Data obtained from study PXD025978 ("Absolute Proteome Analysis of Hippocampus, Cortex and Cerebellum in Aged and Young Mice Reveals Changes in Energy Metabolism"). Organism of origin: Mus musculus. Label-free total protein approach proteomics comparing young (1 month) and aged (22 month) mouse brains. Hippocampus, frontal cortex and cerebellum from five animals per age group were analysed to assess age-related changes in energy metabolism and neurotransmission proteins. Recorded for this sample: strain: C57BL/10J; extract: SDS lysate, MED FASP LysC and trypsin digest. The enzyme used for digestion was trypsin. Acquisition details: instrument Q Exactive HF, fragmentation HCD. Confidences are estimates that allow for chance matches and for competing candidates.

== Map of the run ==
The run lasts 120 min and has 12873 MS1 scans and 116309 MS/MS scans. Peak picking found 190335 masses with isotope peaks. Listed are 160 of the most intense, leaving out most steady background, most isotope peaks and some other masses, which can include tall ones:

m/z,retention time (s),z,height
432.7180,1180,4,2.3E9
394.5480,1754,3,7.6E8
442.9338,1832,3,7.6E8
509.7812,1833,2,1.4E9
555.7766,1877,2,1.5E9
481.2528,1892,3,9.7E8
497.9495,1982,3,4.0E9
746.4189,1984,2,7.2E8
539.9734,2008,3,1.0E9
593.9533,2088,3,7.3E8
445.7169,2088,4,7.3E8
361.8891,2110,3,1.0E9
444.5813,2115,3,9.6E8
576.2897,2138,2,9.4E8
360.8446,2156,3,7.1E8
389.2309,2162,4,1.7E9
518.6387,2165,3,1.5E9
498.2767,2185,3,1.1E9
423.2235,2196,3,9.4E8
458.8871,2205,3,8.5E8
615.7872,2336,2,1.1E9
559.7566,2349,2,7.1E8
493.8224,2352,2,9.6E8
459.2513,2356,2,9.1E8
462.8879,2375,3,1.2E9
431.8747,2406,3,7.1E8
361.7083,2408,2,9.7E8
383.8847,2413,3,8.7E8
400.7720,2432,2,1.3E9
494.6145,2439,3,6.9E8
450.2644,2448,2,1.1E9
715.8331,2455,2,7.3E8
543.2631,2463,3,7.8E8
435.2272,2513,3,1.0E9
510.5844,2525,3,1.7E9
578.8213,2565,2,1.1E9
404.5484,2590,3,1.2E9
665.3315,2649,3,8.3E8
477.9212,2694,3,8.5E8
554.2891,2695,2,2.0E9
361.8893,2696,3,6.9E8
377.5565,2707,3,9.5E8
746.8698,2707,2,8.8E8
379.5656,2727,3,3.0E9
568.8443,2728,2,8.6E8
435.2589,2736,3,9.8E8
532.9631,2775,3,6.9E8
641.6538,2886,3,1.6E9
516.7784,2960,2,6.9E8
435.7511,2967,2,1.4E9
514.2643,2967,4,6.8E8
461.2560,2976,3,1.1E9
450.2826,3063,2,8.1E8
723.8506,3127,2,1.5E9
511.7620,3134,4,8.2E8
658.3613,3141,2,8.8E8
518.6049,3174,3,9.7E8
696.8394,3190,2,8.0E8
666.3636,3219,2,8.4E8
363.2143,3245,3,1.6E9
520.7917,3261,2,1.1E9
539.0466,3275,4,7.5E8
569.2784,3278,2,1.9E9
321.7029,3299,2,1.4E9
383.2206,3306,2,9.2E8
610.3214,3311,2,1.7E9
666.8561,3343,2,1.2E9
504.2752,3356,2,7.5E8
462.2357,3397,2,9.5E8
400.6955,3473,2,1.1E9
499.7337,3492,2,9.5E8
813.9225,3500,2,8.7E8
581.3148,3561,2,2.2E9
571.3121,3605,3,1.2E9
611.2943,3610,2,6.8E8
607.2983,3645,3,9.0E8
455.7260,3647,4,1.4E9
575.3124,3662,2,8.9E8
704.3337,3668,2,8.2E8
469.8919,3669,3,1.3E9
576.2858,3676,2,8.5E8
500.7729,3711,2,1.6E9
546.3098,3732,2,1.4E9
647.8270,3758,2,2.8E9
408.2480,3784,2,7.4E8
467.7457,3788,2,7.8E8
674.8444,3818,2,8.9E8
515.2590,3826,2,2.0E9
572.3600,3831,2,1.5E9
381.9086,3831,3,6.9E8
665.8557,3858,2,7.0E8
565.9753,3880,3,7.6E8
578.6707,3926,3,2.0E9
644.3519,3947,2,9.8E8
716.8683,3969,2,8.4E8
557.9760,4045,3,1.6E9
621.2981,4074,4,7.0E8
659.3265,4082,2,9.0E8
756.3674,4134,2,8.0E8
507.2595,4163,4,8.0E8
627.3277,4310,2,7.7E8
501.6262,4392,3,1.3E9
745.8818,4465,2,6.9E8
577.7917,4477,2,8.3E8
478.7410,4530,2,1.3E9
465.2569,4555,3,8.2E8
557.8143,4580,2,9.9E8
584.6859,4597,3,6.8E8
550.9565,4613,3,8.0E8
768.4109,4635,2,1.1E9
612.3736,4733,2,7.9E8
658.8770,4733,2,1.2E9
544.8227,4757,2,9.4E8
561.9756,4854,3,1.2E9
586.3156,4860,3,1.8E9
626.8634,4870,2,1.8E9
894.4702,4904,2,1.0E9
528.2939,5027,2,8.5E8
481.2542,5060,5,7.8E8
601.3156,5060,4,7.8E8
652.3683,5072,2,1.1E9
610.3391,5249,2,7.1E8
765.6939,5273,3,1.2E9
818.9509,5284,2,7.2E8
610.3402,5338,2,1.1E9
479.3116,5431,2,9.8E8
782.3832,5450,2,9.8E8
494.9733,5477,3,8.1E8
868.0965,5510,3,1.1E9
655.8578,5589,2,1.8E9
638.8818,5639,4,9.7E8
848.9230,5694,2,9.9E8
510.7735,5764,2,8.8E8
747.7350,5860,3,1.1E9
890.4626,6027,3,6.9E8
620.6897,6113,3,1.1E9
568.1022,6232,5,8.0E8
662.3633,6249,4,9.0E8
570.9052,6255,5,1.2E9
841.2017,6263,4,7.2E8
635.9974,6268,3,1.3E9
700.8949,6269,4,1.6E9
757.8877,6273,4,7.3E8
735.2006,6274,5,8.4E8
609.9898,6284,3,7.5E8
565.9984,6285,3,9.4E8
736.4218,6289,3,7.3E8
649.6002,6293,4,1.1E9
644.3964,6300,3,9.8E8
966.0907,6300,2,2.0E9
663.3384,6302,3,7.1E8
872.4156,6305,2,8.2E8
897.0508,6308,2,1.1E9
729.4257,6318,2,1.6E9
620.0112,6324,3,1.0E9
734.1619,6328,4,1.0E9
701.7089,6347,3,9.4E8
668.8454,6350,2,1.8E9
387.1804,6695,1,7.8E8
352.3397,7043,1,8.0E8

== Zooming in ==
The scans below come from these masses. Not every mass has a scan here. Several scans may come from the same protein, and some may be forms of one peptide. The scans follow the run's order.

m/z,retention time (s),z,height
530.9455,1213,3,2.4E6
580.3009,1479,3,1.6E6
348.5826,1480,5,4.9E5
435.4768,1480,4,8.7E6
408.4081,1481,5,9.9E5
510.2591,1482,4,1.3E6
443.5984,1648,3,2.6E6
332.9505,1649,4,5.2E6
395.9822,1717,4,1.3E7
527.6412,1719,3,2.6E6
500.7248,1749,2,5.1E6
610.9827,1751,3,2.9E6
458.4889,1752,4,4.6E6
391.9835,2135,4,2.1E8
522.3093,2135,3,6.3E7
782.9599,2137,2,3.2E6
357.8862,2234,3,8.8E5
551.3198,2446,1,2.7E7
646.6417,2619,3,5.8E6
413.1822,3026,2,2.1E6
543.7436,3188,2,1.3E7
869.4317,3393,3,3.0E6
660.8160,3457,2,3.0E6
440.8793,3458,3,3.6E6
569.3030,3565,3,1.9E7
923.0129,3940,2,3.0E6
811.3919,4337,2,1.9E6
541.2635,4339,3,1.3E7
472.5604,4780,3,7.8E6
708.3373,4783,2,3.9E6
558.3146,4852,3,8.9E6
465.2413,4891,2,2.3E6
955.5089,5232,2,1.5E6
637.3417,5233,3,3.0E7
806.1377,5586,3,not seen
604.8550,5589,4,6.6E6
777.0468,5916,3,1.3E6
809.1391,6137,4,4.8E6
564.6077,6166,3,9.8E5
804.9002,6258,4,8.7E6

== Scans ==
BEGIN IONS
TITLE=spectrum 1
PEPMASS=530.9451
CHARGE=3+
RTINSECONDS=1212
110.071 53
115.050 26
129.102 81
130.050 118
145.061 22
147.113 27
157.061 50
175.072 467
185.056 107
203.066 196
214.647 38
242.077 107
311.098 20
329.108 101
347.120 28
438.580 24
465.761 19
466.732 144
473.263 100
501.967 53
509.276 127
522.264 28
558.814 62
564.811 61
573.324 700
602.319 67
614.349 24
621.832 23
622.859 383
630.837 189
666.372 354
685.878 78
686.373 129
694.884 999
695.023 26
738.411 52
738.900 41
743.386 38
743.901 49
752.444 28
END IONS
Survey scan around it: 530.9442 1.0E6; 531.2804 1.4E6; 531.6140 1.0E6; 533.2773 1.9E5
Likeliest peptide: DSGSVSLQETRRQK (almost certain, 98%)
Annotated peaks:
147.11: y(1) +K
473.26: y(7) 2+
573.32: y(9) 2+ +SL
622.86: y(10) 2+ +V
666.37: y(11) 2+ +S
694.88: y(12) 2+ +G
203.07: b(2) +DS
347.12: b(4) +GS
129.10: y(1)-H2O
564.81: y(9)-NH3 2+
614.35: y(10)-NH3 2+
685.88: y(12)-H2O 2+
686.37: y(12)-NH3 2+
185.06: b(2)-H2O
242.08: b(3)-H2O
329.11: b(4)-H2O
175.07: a(2)
145.06: internal SG

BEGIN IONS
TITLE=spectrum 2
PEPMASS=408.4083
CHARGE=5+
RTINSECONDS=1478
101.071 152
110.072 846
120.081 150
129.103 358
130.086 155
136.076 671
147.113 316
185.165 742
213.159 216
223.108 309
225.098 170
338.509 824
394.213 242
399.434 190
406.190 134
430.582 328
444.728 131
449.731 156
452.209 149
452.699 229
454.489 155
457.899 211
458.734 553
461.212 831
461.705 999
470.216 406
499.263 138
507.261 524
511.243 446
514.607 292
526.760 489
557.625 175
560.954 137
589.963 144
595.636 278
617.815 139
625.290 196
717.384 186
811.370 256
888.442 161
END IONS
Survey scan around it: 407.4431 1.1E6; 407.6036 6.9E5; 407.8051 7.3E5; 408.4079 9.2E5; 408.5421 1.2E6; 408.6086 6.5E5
Likeliest peptide: SHVFRFNHPEQARQER (highly likely, 90%)
Annotated peaks:
394.21: y(6) 2+
458.73: y(7) 2+ +E
507.26: y(8) 2+ +P
338.51: y(8) 3+
225.10: b(2) +SH
888.44: b(7)
444.73: b(7) 2+
449.73: y(7)-H2O 2+
101.07: imm(Q)
110.07: imm(H)
120.08: imm(F)

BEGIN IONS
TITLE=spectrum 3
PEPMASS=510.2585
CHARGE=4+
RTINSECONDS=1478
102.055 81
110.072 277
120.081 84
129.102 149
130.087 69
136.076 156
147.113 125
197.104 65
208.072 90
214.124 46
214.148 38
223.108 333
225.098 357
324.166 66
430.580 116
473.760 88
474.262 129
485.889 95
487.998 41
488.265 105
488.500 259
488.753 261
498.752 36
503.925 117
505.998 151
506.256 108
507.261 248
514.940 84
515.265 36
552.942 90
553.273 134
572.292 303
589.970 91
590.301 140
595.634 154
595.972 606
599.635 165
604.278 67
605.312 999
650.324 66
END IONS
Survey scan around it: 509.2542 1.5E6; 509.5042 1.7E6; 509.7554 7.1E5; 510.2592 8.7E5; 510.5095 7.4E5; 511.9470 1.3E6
Likeliest peptide: SHVFRFNHPEQARQER (about even, 60%)
Annotated peaks:
507.26: y(8) 2+
572.29: y(13) 3+
605.31: y(14) 3+ +V
488.50: y(15) 4+ +H
225.10: b(2) +SH
324.17: b(3) +V
498.75: y(8)-NH3 2+
553.27: b(9)-NH3 2+
197.10: a(2)
506.00: parent-NH3 4+
102.06: imm(E)
110.07: imm(H)
120.08: imm(F)
488.75: y(15) 4+ 13C

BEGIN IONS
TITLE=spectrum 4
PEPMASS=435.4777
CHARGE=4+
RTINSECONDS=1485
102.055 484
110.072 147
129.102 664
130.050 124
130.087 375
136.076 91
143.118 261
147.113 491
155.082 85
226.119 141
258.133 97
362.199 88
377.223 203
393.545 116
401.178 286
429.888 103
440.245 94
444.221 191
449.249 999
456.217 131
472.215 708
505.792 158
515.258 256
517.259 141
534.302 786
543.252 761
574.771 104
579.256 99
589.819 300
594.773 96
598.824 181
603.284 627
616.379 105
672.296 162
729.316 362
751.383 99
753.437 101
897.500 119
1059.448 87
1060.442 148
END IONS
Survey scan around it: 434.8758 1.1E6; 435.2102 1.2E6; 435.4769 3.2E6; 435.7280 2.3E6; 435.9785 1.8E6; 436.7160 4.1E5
Likeliest peptide: DREAAEGLGSHERAIK (almost certain, 99%)
Annotated peaks:
147.11: y(1) +K
616.38: y(5)
753.44: y(6) +H
377.22: y(6) 2+
897.50: y(8) +GS
449.25: y(8) 2+
505.79: y(9) 2+ +L
534.30: y(10) 2+ +G
598.82: y(11) 2+ +E
401.18: b(3) +DRE
472.22: b(4) +A
543.25: b(5) +A
672.30: b(6) +E
729.32: b(7) +G
129.10: y(1)-H2O
130.09: y(1)-NH3
440.25: y(8)-H2O 2+
589.82: y(11)-H2O 2+
444.22: a(4)
515.26: a(5)
102.06: imm(E)
110.07: imm(H)

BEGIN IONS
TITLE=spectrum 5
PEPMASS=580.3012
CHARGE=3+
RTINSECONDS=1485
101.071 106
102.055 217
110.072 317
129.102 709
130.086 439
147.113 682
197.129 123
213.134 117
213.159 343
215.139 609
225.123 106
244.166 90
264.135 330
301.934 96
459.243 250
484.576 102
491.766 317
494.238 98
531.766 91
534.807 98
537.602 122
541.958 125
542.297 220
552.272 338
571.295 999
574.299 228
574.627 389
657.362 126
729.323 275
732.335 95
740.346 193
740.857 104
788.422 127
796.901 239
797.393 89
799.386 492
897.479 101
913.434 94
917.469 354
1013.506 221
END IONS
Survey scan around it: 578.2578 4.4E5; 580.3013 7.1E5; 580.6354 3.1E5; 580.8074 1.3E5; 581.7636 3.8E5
Same neutral mass as scan 4, at another charge and at about the same time. Shared peaks include scan 4's b(7), y(1) and y(8).
Likeliest peptide: DREAAEGLGSHERAIK (highly likely, 90%)
Annotated peaks:
147.11: y(1) +K
897.48: y(8)
541.96: y(15) 3+
729.32: b(7)
740.35: b(14) 2+
796.90: b(15) 2+ +I
129.10: y(1)-H2O
130.09: y(1)-NH3
574.30: parent-H2O 3+
574.63: parent-NH3 3+
102.06: imm(E)
110.07: imm(H)
542.30: y(15) 3+ 13C

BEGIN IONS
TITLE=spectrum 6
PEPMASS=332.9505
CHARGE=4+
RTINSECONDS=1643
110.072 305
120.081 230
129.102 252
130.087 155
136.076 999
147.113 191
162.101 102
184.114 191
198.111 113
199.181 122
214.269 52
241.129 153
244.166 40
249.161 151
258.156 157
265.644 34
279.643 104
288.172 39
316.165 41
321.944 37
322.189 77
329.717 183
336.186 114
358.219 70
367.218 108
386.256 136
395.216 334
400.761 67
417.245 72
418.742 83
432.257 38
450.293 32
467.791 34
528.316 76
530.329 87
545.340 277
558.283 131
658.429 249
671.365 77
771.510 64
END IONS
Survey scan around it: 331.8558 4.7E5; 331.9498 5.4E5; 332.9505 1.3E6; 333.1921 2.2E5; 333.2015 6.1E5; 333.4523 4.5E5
Likeliest peptide: TRHYLLLREK (almost certain, 99%)
Annotated peaks:
147.11: y(1) +K
432.26: y(3) +RE
545.34: y(4) +L
658.43: y(5) +L
329.72: y(5) 2+
771.51: y(6) +L
386.26: y(6) 2+
467.79: y(7) 2+ +Y
258.16: b(2) +TR
395.22: b(3) +H
198.11: b(3) 2+
558.28: b(4) +Y
279.64: b(4) 2+
671.37: b(5) +L
336.19: b(5) 2+
129.10: y(1)-H2O
130.09: y(1)-NH3
528.32: y(4)-NH3
241.13: b(2)-NH3
367.22: a(3)
110.07: imm(H)
136.08: imm(Y)

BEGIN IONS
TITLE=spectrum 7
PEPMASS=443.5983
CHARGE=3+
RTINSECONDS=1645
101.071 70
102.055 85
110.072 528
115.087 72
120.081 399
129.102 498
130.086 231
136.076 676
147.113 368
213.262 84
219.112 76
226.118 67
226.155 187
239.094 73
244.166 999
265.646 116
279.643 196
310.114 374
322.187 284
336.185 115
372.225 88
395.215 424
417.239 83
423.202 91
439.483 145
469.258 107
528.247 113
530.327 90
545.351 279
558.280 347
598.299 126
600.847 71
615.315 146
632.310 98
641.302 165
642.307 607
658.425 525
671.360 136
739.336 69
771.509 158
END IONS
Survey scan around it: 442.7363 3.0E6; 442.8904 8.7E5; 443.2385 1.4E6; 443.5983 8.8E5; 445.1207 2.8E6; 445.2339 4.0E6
The same neutral mass as scan 6, in a different charge state and at about the same time. Shared peaks include scan 6's b(3), b(4), b(4) 2+, b(5), b(5) 2+, y(1), y(5) and y(6).
Likeliest peptide: TRHYLLLREK (almost certain, 99%)
Annotated peaks:
147.11: y(1) +K
658.43: y(5)
771.51: y(6) +L
395.22: b(3) +TRH
558.28: b(4) +Y
279.64: b(4) 2+
671.36: b(5) +L
336.19: b(5) 2+
129.10: y(1)-H2O
130.09: y(1)-NH3
102.06: imm(E)
110.07: imm(H)
136.08: imm(Y)

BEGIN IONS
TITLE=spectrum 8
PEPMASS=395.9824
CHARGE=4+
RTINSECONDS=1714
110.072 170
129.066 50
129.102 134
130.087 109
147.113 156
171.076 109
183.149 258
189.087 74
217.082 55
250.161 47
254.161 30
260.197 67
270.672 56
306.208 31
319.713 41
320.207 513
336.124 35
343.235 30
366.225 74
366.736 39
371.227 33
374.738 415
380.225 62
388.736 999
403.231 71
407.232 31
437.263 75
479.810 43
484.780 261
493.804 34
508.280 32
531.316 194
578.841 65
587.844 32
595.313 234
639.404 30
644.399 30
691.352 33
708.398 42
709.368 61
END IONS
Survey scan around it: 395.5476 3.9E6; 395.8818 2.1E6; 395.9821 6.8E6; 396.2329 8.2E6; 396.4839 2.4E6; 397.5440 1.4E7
Likeliest peptide: NLRRVHPISTM(ox)IK (almost certain, 99%)
Annotated peaks:
147.11: y(1) +K
260.20: y(2) +I
407.23: y(3) +M(ox)
508.28: y(4) +T
595.31: y(5) +S
708.40: y(6) +I
403.23: y(7) 2+ +P
270.67: b(4) 2+
639.40: b(5) +V
320.21: b(5) 2+
388.74: b(6) 2+ +H
437.26: b(7) 2+ +P
493.80: b(8) 2+ +I
587.84: b(10) 2+ +ST
129.10: y(1)-H2O
130.09: y(1)-NH3
343.24: y(3)-CH4SO
531.32: y(5)-CH4SO
644.40: y(6)-CH4SO
371.23: y(7)-CH4SO 2+
366.23: b(3)-H2O
380.23: b(6)-NH3 2+
578.84: b(10)-H2O 2+
171.08: internal ST-H2O
189.09: internal ST
336.12: internal STM(ox)
110.07: imm(H)

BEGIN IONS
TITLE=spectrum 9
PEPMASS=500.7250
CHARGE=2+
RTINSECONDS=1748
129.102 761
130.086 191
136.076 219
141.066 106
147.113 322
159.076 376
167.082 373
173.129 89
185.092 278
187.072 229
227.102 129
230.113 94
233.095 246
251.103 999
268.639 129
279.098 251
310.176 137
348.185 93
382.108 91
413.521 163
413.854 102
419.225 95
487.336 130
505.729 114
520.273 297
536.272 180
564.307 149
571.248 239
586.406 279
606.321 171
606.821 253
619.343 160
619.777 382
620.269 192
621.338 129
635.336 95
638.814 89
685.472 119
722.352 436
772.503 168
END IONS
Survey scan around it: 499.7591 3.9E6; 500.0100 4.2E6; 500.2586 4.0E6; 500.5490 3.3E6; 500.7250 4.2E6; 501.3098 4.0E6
Likeliest peptide: DYCVTANSK (almost certain, 99%)
Annotated peaks:
147.11: y(1) +K
348.19: y(3) +NS
419.23: y(4) +A
520.27: y(5) +T
619.34: y(6) +V
310.18: y(6) 2+
722.35: y(7) +C
279.10: b(2) +DY
382.11: b(3) +C
129.10: y(1)-H2O
130.09: y(1)-NH3
251.10: a(2)
136.08: imm(Y)
Looks chimeric with: TGASVVAIRK/2 at m/z 501.31, with b(2) 159.08, b(3) 230.11, y(4) 487.34, y(5) 586.41, y(6) 685.47, y(7) 772.50

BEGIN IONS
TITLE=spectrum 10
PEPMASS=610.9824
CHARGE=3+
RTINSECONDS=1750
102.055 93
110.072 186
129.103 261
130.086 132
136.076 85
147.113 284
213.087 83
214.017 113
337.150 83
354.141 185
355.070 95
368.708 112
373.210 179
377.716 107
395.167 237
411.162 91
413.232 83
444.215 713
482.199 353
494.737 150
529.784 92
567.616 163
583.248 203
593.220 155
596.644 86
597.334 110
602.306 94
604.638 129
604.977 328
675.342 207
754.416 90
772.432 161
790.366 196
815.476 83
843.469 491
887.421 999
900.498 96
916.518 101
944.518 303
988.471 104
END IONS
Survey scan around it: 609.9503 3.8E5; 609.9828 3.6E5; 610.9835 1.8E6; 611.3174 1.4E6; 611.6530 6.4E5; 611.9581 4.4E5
Likeliest peptide: SLRINSTATPDQDREK (highly likely, 90%)
Annotated peaks:
147.11: y(1) +K
675.34: y(5)
790.37: y(6) +D
887.42: y(7) +P
444.22: y(7) 2+
988.47: y(8) +T
494.74: y(8) 2+
772.43: b(7)
843.47: b(8) +A
944.52: b(9) +T
129.10: y(1)-H2O
130.09: y(1)-NH3
754.42: b(7)-H2O
377.72: b(7)-H2O 2+
413.23: b(8)-H2O 2+
815.48: a(8)
916.52: a(9)
604.98: parent-H2O 3+
213.09: internal PD
102.06: imm(E)

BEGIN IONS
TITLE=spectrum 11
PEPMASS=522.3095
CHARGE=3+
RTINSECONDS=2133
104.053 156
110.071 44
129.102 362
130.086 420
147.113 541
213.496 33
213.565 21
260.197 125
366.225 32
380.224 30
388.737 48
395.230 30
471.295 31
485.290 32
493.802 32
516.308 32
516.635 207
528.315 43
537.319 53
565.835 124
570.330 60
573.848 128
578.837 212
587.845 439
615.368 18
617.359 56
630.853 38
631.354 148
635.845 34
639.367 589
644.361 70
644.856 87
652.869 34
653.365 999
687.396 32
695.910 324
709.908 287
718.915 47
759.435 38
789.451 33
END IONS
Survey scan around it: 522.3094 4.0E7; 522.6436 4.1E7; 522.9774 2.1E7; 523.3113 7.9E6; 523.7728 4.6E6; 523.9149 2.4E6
Against scan 8, the neutral mass is about 15.99 Da lighter. Recurring here: that scan's b(6) 2+, b(8) 2+, b(10) 2+, y(1) and y(2). Shifted by that mass, divided by the ion's charge: scan 8's y(7) 2+ to 395.23.
Likeliest peptide: NLRRVHPISTMIK (almost certain, 99%)
Annotated peaks:
147.11: y(1) +K
260.20: y(2) +I
789.45: y(7)
395.23: y(7) 2+
388.74: b(6) 2+
493.80: b(8) 2+ +PI
537.32: b(9) 2+ +S
587.85: b(10) 2+ +T
653.37: b(11) 2+ +M
709.91: b(12) 2+ +I
129.10: y(1)-H2O
130.09: y(1)-NH3
366.23: b(3)-H2O
759.44: b(6)-NH3
380.22: b(6)-NH3 2+
485.29: b(8)-NH3 2+
528.32: b(9)-H2O 2+
578.84: b(10)-H2O 2+
644.36: b(11)-H2O 2+
644.86: b(11)-NH3 2+
516.31: parent-H2O 3+
516.64: parent-NH3 3+
104.05: imm(M)
110.07: imm(H)

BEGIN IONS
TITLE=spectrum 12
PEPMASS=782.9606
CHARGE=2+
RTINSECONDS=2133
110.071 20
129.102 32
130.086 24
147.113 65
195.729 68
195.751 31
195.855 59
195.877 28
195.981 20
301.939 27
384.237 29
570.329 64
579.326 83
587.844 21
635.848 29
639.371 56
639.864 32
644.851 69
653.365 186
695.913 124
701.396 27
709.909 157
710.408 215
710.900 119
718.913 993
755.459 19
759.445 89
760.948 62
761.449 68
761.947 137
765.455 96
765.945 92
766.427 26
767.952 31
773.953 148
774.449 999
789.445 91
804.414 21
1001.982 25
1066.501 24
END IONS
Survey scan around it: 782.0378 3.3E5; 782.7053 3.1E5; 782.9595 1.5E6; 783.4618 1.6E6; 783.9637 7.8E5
Same neutral mass as scan 11, in a different charge state and at about the same time. The peaks in common include that scan's b(10) 2+, b(11) 2+, b(12) 2+, y(1) and y(7).
Likeliest peptide: NLRRVHPISTMIK (almost certain, 99%)
Annotated peaks:
147.11: y(1) +K
579.33: y(5)
789.45: y(7) +PI
384.24: b(3) +NLR
587.84: b(10) 2+
653.37: b(11) 2+ +M
709.91: b(12) 2+ +I
129.10: y(1)-H2O
130.09: y(1)-NH3
759.45: b(6)-NH3
644.85: b(11)-NH3 2+
701.40: b(12)-NH3 2+
773.95: parent-H2O 2+
774.45: parent-NH3 2+
110.07: imm(H)
710.41: b(12) 2+ 13C

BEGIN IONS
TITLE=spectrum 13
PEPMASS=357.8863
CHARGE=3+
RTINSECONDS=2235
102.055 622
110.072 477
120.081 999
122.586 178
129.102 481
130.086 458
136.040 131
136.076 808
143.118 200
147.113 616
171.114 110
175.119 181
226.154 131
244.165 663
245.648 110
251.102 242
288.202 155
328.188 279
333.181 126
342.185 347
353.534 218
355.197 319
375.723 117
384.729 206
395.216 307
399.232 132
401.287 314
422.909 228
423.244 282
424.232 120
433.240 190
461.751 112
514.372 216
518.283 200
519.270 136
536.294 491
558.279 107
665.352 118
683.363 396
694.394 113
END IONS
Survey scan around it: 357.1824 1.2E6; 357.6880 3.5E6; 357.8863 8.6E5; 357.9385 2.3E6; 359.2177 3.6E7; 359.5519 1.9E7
Against scan 6, the neutral mass is about 257.14 Da lighter. The peaks in common include that scan's b(3) and b(4). Moved by the same mass: that scan's y(3) to 175.12 (y(1) here), y(4) to 288.20 (y(2) here), y(5) to 401.29 (y(3) here), y(6) to 514.37 (y(4) here).
Likeliest peptide: TRHYLLLR (almost certain, 99%)
Annotated peaks:
175.12: y(1) +R
288.20: y(2) +L
401.29: y(3) +L
514.37: y(4) +L
395.22: b(3) +TRH
558.28: b(4) +Y
110.07: imm(H)
136.08: imm(Y)

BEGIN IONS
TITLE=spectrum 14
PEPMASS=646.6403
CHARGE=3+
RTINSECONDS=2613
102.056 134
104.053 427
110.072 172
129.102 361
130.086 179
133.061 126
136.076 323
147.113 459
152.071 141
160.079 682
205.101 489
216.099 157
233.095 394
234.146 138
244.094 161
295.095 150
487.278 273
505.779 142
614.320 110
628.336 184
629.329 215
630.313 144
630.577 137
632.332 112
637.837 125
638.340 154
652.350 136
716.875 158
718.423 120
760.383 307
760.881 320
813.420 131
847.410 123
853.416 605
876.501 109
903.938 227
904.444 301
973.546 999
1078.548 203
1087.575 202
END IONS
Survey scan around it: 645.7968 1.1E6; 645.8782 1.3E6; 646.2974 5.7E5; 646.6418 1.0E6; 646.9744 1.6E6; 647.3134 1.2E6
Likeliest peptide: MTGESECLNPSAQSRISK (almost certain, 99%)
Annotated peaks:
147.11: y(1) +K
234.15: y(2) +S
718.42: y(6)
876.50: y(8) +SA
973.55: y(9) +P
487.28: y(9) 2+
1087.58: y(10) +N
652.35: y(12) 2+ +CL
716.88: y(13) 2+ +E
760.38: y(14) 2+ +S
853.42: y(16) 2+ +GE
903.94: y(17) 2+ +T
233.10: b(2) +MT
129.10: y(1)-H2O
130.09: y(1)-NH3
205.10: a(2)
216.10: internal QS
102.06: imm(E)
104.05: imm(M)
760.88: y(14) 2+ 13C
904.44: y(17) 2+ 13C

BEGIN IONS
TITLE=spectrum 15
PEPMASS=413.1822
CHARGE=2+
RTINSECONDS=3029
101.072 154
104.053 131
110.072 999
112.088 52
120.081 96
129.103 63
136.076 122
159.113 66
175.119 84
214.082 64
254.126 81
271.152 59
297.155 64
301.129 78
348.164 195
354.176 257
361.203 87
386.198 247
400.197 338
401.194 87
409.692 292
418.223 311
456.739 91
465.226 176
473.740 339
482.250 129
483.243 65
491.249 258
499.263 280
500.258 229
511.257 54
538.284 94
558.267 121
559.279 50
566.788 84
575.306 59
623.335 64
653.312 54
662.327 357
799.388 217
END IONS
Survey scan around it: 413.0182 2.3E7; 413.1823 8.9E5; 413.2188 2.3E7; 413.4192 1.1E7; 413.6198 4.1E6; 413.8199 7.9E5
Likeliest peptide: DGDFCIR (more likely than not, 70%); else DGDFCLR (less likely, 20%)
Annotated peaks (best match):
175.12: y(1) +R
538.28: y(4) +FCI
653.31: y(5) +D
112.09: imm(R-NH3)
120.08: imm(F)

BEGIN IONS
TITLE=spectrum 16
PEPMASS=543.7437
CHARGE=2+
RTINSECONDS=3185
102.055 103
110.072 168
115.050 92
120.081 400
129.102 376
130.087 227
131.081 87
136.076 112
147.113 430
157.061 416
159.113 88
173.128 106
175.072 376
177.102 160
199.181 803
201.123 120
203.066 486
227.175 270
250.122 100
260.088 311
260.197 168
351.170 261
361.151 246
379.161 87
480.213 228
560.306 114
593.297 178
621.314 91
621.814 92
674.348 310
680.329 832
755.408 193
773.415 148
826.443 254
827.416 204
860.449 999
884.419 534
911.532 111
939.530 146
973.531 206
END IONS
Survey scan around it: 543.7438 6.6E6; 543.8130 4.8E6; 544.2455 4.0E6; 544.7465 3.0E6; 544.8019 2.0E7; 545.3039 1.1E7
Likeliest peptide: SDGFSIETCK (almost certain, 99%)
Annotated peaks:
147.11: y(1) +K
250.12: y(2) +C
351.17: y(3) +T
480.21: y(4) +E
593.30: y(5) +I
680.33: y(6) +S
884.42: y(8) +GF
203.07: b(2) +SD
260.09: b(3) +G
129.10: y(1)-H2O
130.09: y(1)-NH3
175.07: a(2)
173.13: internal SI-CO
201.12: internal SI
102.06: imm(E)
120.08: imm(F)

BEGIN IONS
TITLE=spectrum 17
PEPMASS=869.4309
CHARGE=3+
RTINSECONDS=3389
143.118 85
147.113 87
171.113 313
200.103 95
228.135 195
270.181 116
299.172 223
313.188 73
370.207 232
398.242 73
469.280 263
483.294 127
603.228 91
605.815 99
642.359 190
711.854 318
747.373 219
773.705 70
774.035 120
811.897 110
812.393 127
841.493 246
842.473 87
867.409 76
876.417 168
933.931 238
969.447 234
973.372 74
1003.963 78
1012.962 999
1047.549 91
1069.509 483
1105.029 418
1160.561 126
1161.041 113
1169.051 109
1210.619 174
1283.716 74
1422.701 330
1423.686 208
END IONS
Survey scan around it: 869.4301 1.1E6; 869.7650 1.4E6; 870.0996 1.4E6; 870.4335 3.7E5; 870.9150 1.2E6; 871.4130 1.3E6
Likeliest peptide: VAVQAISADEEAPDYGSGVRQSGTAK (almost certain, 99%)
Annotated peaks:
147.11: y(1) +K
1047.55: y(11)
1210.62: y(12) +Y
605.82: y(12) 2+
1422.70: y(14) +PD
711.85: y(14) 2+
747.37: y(15) 2+ +A
811.90: y(16) 2+ +E
876.42: y(17) 2+ +E
933.93: y(18) 2+ +D
969.45: y(19) 2+ +A
1012.96: y(20) 2+ +S
1069.51: y(21) 2+ +I
1105.03: y(22) 2+ +A
1169.05: y(23) 2+ +Q
171.11: b(2) +VA
270.18: b(3) +V
398.24: b(4) +Q
469.28: b(5) +A
867.41: y(17)-H2O 2+
1003.96: y(20)-H2O 2+
143.12: a(2)
200.10: internal QA
228.14: internal VQ
299.17: internal AVQ
313.19: internal QAI
370.21: internal AVQA
812.39: y(16) 2+ 13C

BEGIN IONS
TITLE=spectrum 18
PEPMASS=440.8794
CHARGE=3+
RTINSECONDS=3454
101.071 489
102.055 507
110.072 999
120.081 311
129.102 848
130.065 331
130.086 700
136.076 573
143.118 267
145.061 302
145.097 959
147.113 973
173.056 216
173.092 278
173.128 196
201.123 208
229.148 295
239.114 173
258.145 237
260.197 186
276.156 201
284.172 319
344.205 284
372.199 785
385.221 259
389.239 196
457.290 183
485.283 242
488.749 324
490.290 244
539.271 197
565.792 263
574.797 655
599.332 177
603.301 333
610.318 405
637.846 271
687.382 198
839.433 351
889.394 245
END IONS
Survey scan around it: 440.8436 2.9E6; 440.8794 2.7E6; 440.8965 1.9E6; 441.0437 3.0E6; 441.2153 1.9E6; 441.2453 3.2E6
Likeliest peptide: N(deam)GATHYWTLEK (almost certain, 99%)
Annotated peaks:
147.11: y(1) +K
276.16: y(2) +E
389.24: y(3) +L
490.29: y(4) +T
839.43: y(6) +YW
488.75: y(7) 2+ +H
539.27: y(8) 2+ +T
574.80: y(9) 2+ +A
603.30: y(10) 2+ +G
173.06: b(2) +N(deam)G
129.10: y(1)-H2O
130.09: y(1)-NH3
258.15: y(2)-H2O
565.79: y(9)-H2O 2+
145.06: a(2)
145.10: internal AT-CO
173.09: internal AT
239.11: internal TH
102.06: imm(E)
110.07: imm(H)
136.08: imm(Y)

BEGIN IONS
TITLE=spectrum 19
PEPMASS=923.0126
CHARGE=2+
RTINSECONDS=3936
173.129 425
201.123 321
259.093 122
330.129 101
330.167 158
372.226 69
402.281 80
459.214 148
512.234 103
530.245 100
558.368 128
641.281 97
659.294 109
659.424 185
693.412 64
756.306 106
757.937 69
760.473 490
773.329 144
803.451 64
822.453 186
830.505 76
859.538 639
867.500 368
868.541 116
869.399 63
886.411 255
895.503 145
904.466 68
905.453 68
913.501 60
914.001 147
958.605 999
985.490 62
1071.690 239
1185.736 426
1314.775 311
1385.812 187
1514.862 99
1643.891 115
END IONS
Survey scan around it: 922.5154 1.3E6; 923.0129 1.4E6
Likeliest peptide: TVEEAENIVVTTGVVRK with an M+1 precursor (almost certain, 99%)
Annotated peaks:
402.28: y(3) +VRK
558.37: y(5) +GV
659.42: y(6) +T
760.47: y(7) +T
859.54: y(8) +V
958.61: y(9) +V
1071.69: y(10) +I
1185.74: y(11) +N
1314.78: y(12) +E
1385.81: y(13) +A
693.41: y(13) 2+
1514.86: y(14) +E
757.94: y(14) 2+
1643.89: y(15) +E
822.45: y(15) 2+
201.12: b(2) +TV
330.17: b(3) +E
459.21: b(4) +E
530.25: b(5) +A
659.29: b(6) +E
773.33: b(7) +N
886.41: b(8) +I
985.49: b(9) +V
512.23: b(5)-H2O
641.28: b(6)-H2O
756.31: b(7)-NH3
869.40: b(8)-NH3
173.13: a(2)
913.50: parent-H2O 2+
914.00: parent-NH3 2+
259.09: internal EE
330.13: internal EEA

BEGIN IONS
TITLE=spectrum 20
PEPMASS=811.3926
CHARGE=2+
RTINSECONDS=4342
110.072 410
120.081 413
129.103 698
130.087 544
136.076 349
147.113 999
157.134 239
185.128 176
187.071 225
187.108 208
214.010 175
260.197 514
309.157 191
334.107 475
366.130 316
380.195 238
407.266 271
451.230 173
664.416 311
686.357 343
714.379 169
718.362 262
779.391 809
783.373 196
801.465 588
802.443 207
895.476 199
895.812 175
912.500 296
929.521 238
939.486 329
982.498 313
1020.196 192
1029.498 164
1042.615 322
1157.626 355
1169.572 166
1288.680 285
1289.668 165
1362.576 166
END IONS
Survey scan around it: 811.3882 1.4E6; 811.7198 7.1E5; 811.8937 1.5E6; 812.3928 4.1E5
Likeliest peptide: GEM(ox)MDLQHGSLFLK (almost certain, 99%)
Annotated peaks:
147.11: y(1) +K
260.20: y(2) +L
407.27: y(3) +F
801.47: y(7)
929.52: y(8) +Q
1042.62: y(9) +L
1157.63: y(10) +D
1288.68: y(11) +M
718.36: y(12) 2+ +M(ox)
187.07: b(2) +GE
334.11: b(3) +M(ox)
1362.58: b(12)
129.10: y(1)-H2O
130.09: y(1)-NH3
912.50: y(8)-NH3
686.36: y(12)-CH4SO 2+
779.39: parent-CH4SO 2+
110.07: imm(H)
120.08: imm(F)

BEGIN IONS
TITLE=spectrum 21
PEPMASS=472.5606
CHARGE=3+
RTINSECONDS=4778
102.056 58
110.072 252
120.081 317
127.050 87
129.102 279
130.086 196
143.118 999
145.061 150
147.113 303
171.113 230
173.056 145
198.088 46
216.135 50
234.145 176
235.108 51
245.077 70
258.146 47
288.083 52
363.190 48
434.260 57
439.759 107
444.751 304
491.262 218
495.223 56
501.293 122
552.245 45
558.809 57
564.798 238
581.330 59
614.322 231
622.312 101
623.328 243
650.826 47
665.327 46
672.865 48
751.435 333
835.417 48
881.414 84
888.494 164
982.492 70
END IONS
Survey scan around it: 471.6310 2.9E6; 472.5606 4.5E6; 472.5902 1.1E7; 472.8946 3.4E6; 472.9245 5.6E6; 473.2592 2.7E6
Likeliest peptide: DGDFCIRVFSEK (more likely than not, 75%); else DGDFCLRVFSEK (less likely, 20%)
Annotated peaks (best match):
147.11: y(1) +K
363.19: y(3) +SE
439.76: y(7) 2+
491.26: y(8) 2+ +C
564.80: y(9) 2+ +F
622.31: y(10) 2+ +D
650.83: y(11) 2+ +G
173.06: b(2) +DG
288.08: b(3) +D
129.10: y(1)-H2O
130.09: y(1)-NH3
258.15: y(2)-H2O
145.06: a(2)
102.06: imm(E)
120.08: imm(F)
Looks chimeric with: AVEDIHGLFSLSK/3 at m/z 472.59, with b(2) 171.11, y(2) 234.15, y(4) 434.26, y(5) 581.33, b(6) 665.33, y(7) 751.44, y(8) 888.49

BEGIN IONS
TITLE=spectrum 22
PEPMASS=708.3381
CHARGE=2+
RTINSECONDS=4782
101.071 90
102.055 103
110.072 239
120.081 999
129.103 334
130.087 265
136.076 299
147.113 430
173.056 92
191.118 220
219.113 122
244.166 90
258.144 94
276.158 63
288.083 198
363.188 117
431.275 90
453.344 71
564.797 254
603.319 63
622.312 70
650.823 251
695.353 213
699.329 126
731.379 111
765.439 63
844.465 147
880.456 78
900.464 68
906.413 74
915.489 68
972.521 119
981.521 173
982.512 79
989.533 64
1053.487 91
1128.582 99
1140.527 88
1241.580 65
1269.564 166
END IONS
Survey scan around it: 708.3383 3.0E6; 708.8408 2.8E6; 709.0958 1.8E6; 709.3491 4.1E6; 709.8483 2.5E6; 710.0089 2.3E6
Likeliest peptide: DGDFCIRVFSEK (more likely than not, 75%); else DGDFCLRVFSEK (less likely, 20%)
Annotated peaks (best match):
147.11: y(1) +K
276.16: y(2) +E
363.19: y(3) +S
981.52: y(8)
1128.58: y(9) +F
564.80: y(9) 2+
622.31: y(10) 2+ +D
650.82: y(11) 2+ +G
173.06: b(2) +DG
288.08: b(3) +D
906.41: b(8)
1053.49: b(9) +F
1140.53: b(10) +S
1269.56: b(11) +E
129.10: y(1)-H2O
130.09: y(1)-NH3
258.14: y(2)-H2O
699.33: parent-H2O 2+
102.06: imm(E)
120.08: imm(F)

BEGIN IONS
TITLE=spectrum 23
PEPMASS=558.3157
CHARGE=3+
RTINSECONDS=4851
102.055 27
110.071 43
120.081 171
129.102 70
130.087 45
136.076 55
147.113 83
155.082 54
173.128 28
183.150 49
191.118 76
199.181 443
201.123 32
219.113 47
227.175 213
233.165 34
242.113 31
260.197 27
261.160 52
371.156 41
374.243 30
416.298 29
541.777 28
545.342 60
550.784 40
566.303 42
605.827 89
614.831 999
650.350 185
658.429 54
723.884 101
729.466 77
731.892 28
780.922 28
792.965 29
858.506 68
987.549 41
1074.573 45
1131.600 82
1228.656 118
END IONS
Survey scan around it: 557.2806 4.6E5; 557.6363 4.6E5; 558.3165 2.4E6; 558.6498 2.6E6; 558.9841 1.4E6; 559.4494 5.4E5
Likeliest peptide: ILFAPGSEEAIERLK (almost certain, 99%)
Annotated peaks:
147.11: y(1) +K
260.20: y(2) +L
416.30: y(3) +R
545.34: y(4) +E
658.43: y(5) +I
729.47: y(6) +A
858.51: y(7) +E
987.55: y(8) +E
1074.57: y(9) +S
1131.60: y(10) +G
566.30: y(10) 2+
1228.66: y(11) +P
614.83: y(11) 2+
650.35: y(12) 2+ +A
723.88: y(13) 2+ +F
227.18: b(2) +IL
374.24: b(3) +F
129.10: y(1)-H2O
130.09: y(1)-NH3
605.83: y(11)-H2O 2+
199.18: a(2)
155.08: internal PG
191.12: internal FA-CO
219.11: internal FA
233.17: internal LF-CO
242.11: internal PGS
261.16: internal LF
371.16: internal PGSE
102.06: imm(E)
120.08: imm(F)

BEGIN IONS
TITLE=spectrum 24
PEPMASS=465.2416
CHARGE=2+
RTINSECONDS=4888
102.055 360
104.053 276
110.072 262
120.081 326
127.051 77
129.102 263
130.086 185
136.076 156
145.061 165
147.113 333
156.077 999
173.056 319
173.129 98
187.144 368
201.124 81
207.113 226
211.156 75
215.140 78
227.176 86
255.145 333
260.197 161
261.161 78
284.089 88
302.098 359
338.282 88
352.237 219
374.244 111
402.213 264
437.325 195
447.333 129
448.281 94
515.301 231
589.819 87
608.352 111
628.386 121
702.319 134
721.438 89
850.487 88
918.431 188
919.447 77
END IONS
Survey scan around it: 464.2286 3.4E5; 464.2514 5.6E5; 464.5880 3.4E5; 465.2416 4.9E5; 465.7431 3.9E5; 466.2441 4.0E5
Likeliest peptide: DGELLFVH (almost certain, 99%)
Annotated peaks:
156.08: y(1) +H
255.15: y(2) +V
402.21: y(3) +F
515.30: y(4) +L
628.39: y(5) +L
173.06: b(2) +DG
302.10: b(3) +E
284.09: b(3)-H2O
145.06: a(2)
227.18: internal LL
261.16: internal LF
374.24: internal LLF
102.06: imm(E)
110.07: imm(H)
120.08: imm(F)

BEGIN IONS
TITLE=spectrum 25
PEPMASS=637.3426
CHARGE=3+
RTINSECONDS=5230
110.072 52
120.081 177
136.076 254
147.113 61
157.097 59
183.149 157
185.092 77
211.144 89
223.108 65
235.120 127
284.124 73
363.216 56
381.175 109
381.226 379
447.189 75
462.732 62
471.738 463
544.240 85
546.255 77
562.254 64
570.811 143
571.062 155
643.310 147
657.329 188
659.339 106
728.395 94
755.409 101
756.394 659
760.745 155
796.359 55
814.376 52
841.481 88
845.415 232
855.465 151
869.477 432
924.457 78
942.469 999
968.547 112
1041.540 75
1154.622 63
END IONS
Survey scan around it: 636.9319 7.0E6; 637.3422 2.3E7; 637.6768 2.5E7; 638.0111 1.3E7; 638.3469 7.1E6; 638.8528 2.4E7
Likeliest peptide: LPPGEYVLVPSTFEPHK (almost certain, 99%)
Annotated peaks:
147.11: y(1) +K
381.23: y(3) +PH
845.42: y(7)
942.47: y(8) +P
471.74: y(8) 2+
1041.54: y(9) +V
1154.62: y(10) +L
211.14: b(2) +LP
657.33: b(6)
756.39: b(7) +V
869.48: b(8) +L
968.55: b(9) +V
363.22: y(3)-H2O
924.46: y(8)-H2O
462.73: y(8)-H2O 2+
183.15: a(2)
728.40: a(7)
841.48: a(8)
157.10: internal PS-CO
185.09: internal PS
235.12: internal PH
284.12: internal PGE
381.18: internal PPGE
447.19: internal PGEY
544.24: internal PPGEY
546.26: internal PGEYV
562.25: internal PSTFE
643.31: internal PPGEYV
659.34: internal PGEYVL
110.07: imm(H)
120.08: imm(F)
136.08: imm(Y)

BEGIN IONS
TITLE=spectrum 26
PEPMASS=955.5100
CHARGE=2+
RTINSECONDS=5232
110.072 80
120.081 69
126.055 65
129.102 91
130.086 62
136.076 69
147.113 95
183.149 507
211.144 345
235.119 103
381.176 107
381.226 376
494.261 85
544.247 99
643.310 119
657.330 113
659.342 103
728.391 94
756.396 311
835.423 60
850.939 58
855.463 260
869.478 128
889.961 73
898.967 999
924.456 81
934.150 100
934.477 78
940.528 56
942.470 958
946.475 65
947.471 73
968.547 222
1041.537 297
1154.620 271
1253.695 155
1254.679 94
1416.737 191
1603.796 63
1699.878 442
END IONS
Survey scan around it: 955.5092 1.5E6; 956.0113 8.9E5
Same neutral mass as scan 25, at another charge and at about the same time. Recurring here: that scan's b(7), b(8), b(9), y(1), y(3), y(8), y(9) and y(10).
Likeliest peptide: LPPGEYVLVPSTFEPHK (almost certain, 99%)
Annotated peaks:
147.11: y(1) +K
381.23: y(3) +PH
942.47: y(8)
1041.54: y(9) +V
1154.62: y(10) +L
1699.88: y(15)
898.97: y(16) 2+ +P
211.14: b(2) +LP
494.26: b(5) +PGE
657.33: b(6) +Y
756.40: b(7) +V
869.48: b(8) +L
968.55: b(9) +V
129.10: y(1)-H2O
130.09: y(1)-NH3
924.46: y(8)-H2O
889.96: y(16)-H2O 2+
183.15: a(2)
235.12: internal PH
381.18: internal PPGE
643.31: internal PPGEYV
659.34: internal PGEYVL
110.07: imm(H)
120.08: imm(F)
136.08: imm(Y)

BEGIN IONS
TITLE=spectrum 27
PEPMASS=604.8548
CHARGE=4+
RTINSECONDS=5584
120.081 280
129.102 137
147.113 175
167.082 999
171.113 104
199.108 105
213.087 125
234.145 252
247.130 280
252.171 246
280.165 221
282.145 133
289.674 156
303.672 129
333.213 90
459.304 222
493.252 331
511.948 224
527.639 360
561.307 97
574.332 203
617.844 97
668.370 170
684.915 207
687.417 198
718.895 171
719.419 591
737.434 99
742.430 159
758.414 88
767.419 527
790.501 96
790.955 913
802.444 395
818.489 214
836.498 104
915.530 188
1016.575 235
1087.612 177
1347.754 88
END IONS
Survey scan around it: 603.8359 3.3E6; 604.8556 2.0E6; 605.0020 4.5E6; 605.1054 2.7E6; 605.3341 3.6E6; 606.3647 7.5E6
Likeliest peptide: EPQRLLVPDIQEIRVSPIVSK (highly likely, 90%)
Annotated peaks:
147.11: y(1) +K
234.15: y(2) +S
333.21: y(3) +V
684.92: y(12) 2+
742.43: y(13) 2+ +D
790.96: y(14) 2+ +P
527.64: y(14) 3+
737.43: b(6)
836.50: b(7) +V
129.10: y(1)-H2O
493.25: b(4)-H2O
247.13: b(4)-H2O 2+
303.67: b(5)-H2O 2+
719.42: b(6)-H2O
818.49: b(7)-H2O
199.11: a(2)
213.09: internal PD

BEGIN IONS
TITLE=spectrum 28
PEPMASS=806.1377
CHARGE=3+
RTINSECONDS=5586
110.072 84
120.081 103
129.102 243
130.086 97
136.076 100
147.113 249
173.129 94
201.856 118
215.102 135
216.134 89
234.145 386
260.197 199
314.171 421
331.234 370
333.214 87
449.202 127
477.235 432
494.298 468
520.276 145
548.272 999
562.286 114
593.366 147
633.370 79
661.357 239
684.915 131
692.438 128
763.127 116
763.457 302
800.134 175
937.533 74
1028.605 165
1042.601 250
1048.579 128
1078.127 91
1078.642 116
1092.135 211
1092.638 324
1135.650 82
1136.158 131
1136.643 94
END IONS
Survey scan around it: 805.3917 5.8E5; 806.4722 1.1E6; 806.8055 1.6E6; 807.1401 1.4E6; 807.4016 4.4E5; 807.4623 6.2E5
Same neutral mass as scan 27, at another charge and at about the same time. Recurring here: scan 27's y(1), y(2), y(3) and y(12) 2+.
Likeliest peptide: EPQRLLVPDIQEIRVSPIVSK (highly likely, 90%)
Annotated peaks:
147.11: y(1) +K
234.15: y(2) +S
333.21: y(3) +V
684.92: y(12) 2+
763.13: y(20) 3+
1048.58: b(9)
937.53: b(16) 2+
1042.60: b(18) 2+ +PI
1092.14: b(19) 2+ +V
1135.65: b(20) 2+ +S
129.10: y(1)-H2O
130.09: y(1)-NH3
216.13: y(2)-H2O
800.13: parent-H2O 3+
763.46: y(20) 3+ 13C
1092.64: b(19) 2+ 13C
1136.16: b(20) 2+ 13C

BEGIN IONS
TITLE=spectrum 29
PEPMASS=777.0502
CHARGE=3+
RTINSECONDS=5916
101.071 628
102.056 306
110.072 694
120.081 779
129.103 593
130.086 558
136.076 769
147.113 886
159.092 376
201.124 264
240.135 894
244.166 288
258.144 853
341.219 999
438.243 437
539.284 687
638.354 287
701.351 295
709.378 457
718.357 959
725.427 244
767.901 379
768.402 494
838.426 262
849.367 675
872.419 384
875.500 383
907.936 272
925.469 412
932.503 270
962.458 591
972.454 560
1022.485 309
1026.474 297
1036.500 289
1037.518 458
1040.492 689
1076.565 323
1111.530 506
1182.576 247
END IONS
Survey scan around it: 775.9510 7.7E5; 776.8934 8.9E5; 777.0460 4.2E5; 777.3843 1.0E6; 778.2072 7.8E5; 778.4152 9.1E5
Likeliest peptide: GSLLGCSIDITSAADSEAVTYQK (almost certain, 99%)
Annotated peaks:
147.11: y(1) +K
438.24: y(3) +YQ
539.28: y(4) +T
638.35: y(5) +V
709.38: y(6) +A
838.43: y(7) +E
925.47: y(8) +S
1040.49: y(9) +D
1111.53: y(10) +A
1182.58: y(11) +A
1036.50: y(20) 2+
258.14: b(3) +GSL
129.10: y(1)-H2O
130.09: y(1)-NH3
1022.49: y(9)-H2O
240.14: b(3)-H2O
201.12: internal SL
101.07: imm(Q)
102.06: imm(E)
136.08: imm(Y)

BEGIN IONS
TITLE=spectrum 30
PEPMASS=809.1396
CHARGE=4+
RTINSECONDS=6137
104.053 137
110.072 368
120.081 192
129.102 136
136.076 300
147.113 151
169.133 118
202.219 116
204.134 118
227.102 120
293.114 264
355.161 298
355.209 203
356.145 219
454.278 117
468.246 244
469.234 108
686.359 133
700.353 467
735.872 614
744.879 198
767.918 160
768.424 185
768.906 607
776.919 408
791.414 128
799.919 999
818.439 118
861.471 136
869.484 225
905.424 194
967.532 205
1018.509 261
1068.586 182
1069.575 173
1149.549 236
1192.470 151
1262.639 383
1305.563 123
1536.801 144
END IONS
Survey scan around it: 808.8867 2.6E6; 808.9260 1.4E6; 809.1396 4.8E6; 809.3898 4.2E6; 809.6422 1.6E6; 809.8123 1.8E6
Likeliest peptide: MGEDM(ox)HTIGFGIYEVPEELTGQTNIHLGK with an M+1 precursor (about even, 45%); else M(ox)GEDMHTIGFGIYEVPEELTGQTNIHLGK with an M+1 precursor (less likely, 30%); else MGEDMH(ox)TIGFGIYEVPEELTGQTNIHLGK with an M+1 precursor (less likely, 10%)
Annotated peaks (best match):
147.11: y(1) +K
204.13: y(2) +G
454.28: y(4) +HL
967.53: y(9)
1068.59: y(10) +T
1536.80: y(14)
768.91: y(14) 2+
818.44: y(15) 2+ +V
1192.47: b(11)
1305.56: b(12) +I
129.10: y(1)-H2O
356.15: internal PEE
104.05: imm(M)
110.07: imm(H)
120.08: imm(F)
136.08: imm(Y)

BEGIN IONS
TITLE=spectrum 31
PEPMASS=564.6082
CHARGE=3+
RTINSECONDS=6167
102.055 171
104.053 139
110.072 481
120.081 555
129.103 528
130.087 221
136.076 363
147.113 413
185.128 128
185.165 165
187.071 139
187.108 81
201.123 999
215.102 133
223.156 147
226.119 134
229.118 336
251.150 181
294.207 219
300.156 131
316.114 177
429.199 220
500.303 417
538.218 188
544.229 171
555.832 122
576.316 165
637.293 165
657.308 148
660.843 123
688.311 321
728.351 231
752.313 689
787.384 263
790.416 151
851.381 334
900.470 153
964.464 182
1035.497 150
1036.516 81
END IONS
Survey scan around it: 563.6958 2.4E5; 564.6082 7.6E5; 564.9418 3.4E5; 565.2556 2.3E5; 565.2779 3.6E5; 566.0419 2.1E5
Likeliest peptide: DLADELALVDVM(ox)EDK (almost certain, 99%)
Annotated peaks:
147.11: y(1) +K
538.22: y(4) +M(ox)ED
637.29: y(5) +V
752.31: y(6) +D
851.38: y(7) +V
964.46: y(8) +L
1035.50: y(9) +A
229.12: b(2) +DL
300.16: b(3) +A
544.23: b(5) +DE
657.31: b(6) +L
728.35: b(7) +A
129.10: y(1)-H2O
130.09: y(1)-NH3
787.38: y(7)-CH4SO
900.47: y(8)-CH4SO
688.31: y(12)-NH3 2+
201.12: a(2)
185.13: internal LA
187.07: internal AD
187.11: internal VD-CO
215.10: internal VD
316.11: internal ADE
429.20: internal LADE
102.06: imm(E)
104.05: imm(M)

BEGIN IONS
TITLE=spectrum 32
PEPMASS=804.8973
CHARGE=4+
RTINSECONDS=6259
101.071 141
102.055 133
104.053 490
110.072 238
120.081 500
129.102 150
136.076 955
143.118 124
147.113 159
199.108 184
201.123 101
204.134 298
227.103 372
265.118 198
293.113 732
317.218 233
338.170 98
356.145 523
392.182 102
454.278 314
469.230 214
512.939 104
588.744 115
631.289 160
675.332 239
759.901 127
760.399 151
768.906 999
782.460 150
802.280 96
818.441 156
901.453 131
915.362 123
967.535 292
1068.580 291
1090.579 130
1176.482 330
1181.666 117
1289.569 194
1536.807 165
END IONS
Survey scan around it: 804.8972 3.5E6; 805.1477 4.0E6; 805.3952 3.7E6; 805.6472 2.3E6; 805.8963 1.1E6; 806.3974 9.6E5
Likeliest peptide: MGEDMHTIGFGIYEVPEELTGQTNIHLGK (highly likely, 90%)
Annotated peaks:
147.11: y(1) +K
204.13: y(2) +G
317.22: y(3) +L
454.28: y(4) +H
782.46: y(7) +TNI
967.54: y(9) +GQ
1068.58: y(10) +T
1181.67: y(11) +L
1536.81: y(14) +PEE
768.91: y(14) 2+
512.94: y(14) 3+
818.44: y(15) 2+ +V
802.28: b(7)
915.36: b(8) +I
1176.48: b(11) +GFG
588.74: b(11) 2+
1289.57: b(12) +I
129.10: y(1)-H2O
759.90: y(14)-H2O 2+
760.40: y(14)-NH3 2+
199.11: internal PE-CO
227.10: internal PE
265.12: internal YE-CO
293.11: internal YE
356.15: internal PEE
392.18: internal YEV
469.23: internal PEEL
101.07: imm(Q)
102.06: imm(E)
104.05: imm(M)
110.07: imm(H)
120.08: imm(F)
136.08: imm(Y)

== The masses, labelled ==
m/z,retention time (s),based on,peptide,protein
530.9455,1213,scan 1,DSGSVSLQETRRQK,Slk
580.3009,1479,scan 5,DREAAEGLGSHERAIK,Capn2
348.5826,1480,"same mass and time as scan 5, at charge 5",DREAAEGLGSHERAIK,Capn2
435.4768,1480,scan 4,DREAAEGLGSHERAIK,Capn2
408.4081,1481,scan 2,SHVFRFNHPEQARQER,Kif1a
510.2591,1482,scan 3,SHVFRFNHPEQARQER (uncertain),"Kif1a, if the peptide is right"
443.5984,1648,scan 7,TRHYLLLREK,Kif1a
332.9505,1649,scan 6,TRHYLLLREK,Kif1a
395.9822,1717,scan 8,NLRRVHPISTM(ox)IK,Ldha
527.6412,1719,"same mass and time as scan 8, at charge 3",NLRRVHPISTM(ox)IK,Ldha
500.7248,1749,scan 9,DYCVTANSK,Ldha
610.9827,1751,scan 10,SLRINSTATPDQDREK,Slk
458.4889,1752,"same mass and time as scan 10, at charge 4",SLRINSTATPDQDREK,Slk
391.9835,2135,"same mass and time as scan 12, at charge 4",NLRRVHPISTMIK,Ldha
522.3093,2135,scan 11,NLRRVHPISTMIK,Ldha
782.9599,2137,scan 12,NLRRVHPISTMIK,Ldha
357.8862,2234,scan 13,TRHYLLLR,Kif1a
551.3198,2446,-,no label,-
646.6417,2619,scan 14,MTGESECLNPSAQSRISK,Slk
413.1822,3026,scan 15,DGDFCIR (I or L uncertain),Capn2 (or a close relative)
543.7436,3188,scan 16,SDGFSIETCK,Capn2
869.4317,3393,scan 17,VAVQAISADEEAPDYGSGVRQSGTAK,Kif1a
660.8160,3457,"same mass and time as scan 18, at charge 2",N(deam)GATHYWTLEK,Kif1a
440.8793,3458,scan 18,N(deam)GATHYWTLEK,Kif1a
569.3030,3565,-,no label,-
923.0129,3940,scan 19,TVEEAENIVVTTGVVRK with an M+1 precursor,Sncg
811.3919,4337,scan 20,GEM(ox)MDLQHGSLFLK,Ldha
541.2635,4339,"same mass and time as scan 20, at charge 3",GEM(ox)MDLQHGSLFLK,Ldha
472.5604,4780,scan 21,DGDFCIRVFSEK (I or L uncertain),Capn2 (or a close relative)
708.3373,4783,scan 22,DGDFCIRVFSEK (I or L uncertain),Capn2 (or a close relative)
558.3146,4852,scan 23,ILFAPGSEEAIERLK,Kif1a
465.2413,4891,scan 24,DGELLFVH,Capn2
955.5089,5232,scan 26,LPPGEYVLVPSTFEPHK,Capn2
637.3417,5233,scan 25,LPPGEYVLVPSTFEPHK,Capn2
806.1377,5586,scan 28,EPQRLLVPDIQEIRVSPIVSK,Kif1a
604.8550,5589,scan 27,EPQRLLVPDIQEIRVSPIVSK,Kif1a
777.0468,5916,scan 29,GSLLGCSIDITSAADSEAVTYQK,Capn2
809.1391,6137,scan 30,MGEDM(ox)HTIGFGIYEVPEELTGQTNIHLGK with an M+1 precursor (site uncertain),Capn2
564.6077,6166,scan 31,DLADELALVDVM(ox)EDK,Ldha
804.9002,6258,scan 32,MGEDMHTIGFGIYEVPEELTGQTNIHLGK,Capn2

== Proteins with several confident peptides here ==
- Scans 1, 10 and 14: 3 peptides of STE20-like serine/threonine-protein kinase (Slk, O54988). These scans cover residues 774-787, 1087-1102 and 1204-1221 of its 1233 residues.
- Scans 2, 6, 7, 13, 17, 18, 23, 27 and 28: 7 peptides of Kinesin-like protein KIF1A (Kif1a, P33173). These scans cover residues 424-438, 589-604, 794-804, 885-910, 1396-1405 and 1563-1583 of its 1695 residues. Scan 3 may belong here too.
- Scans 4, 5, 15, 16, 21, 22, 24, 25, 26, 29, 30 and 32: 8 peptides of Calpain-2 catalytic subunit (Capn2, O08529). These scans cover residues 11-26, 162-169, 235-257, 422-450, 477-505 and 569-578 of its 700 residues. 2 of the peptides could also come from a close relative.
- Scans 8, 9, 11, 12, 20 and 31: 4 peptides of L-lactate dehydrogenase A chain (Ldha, P06151). These scans cover residues 43-57, 60-73, 82-90 and 266-278 of its 332 residues.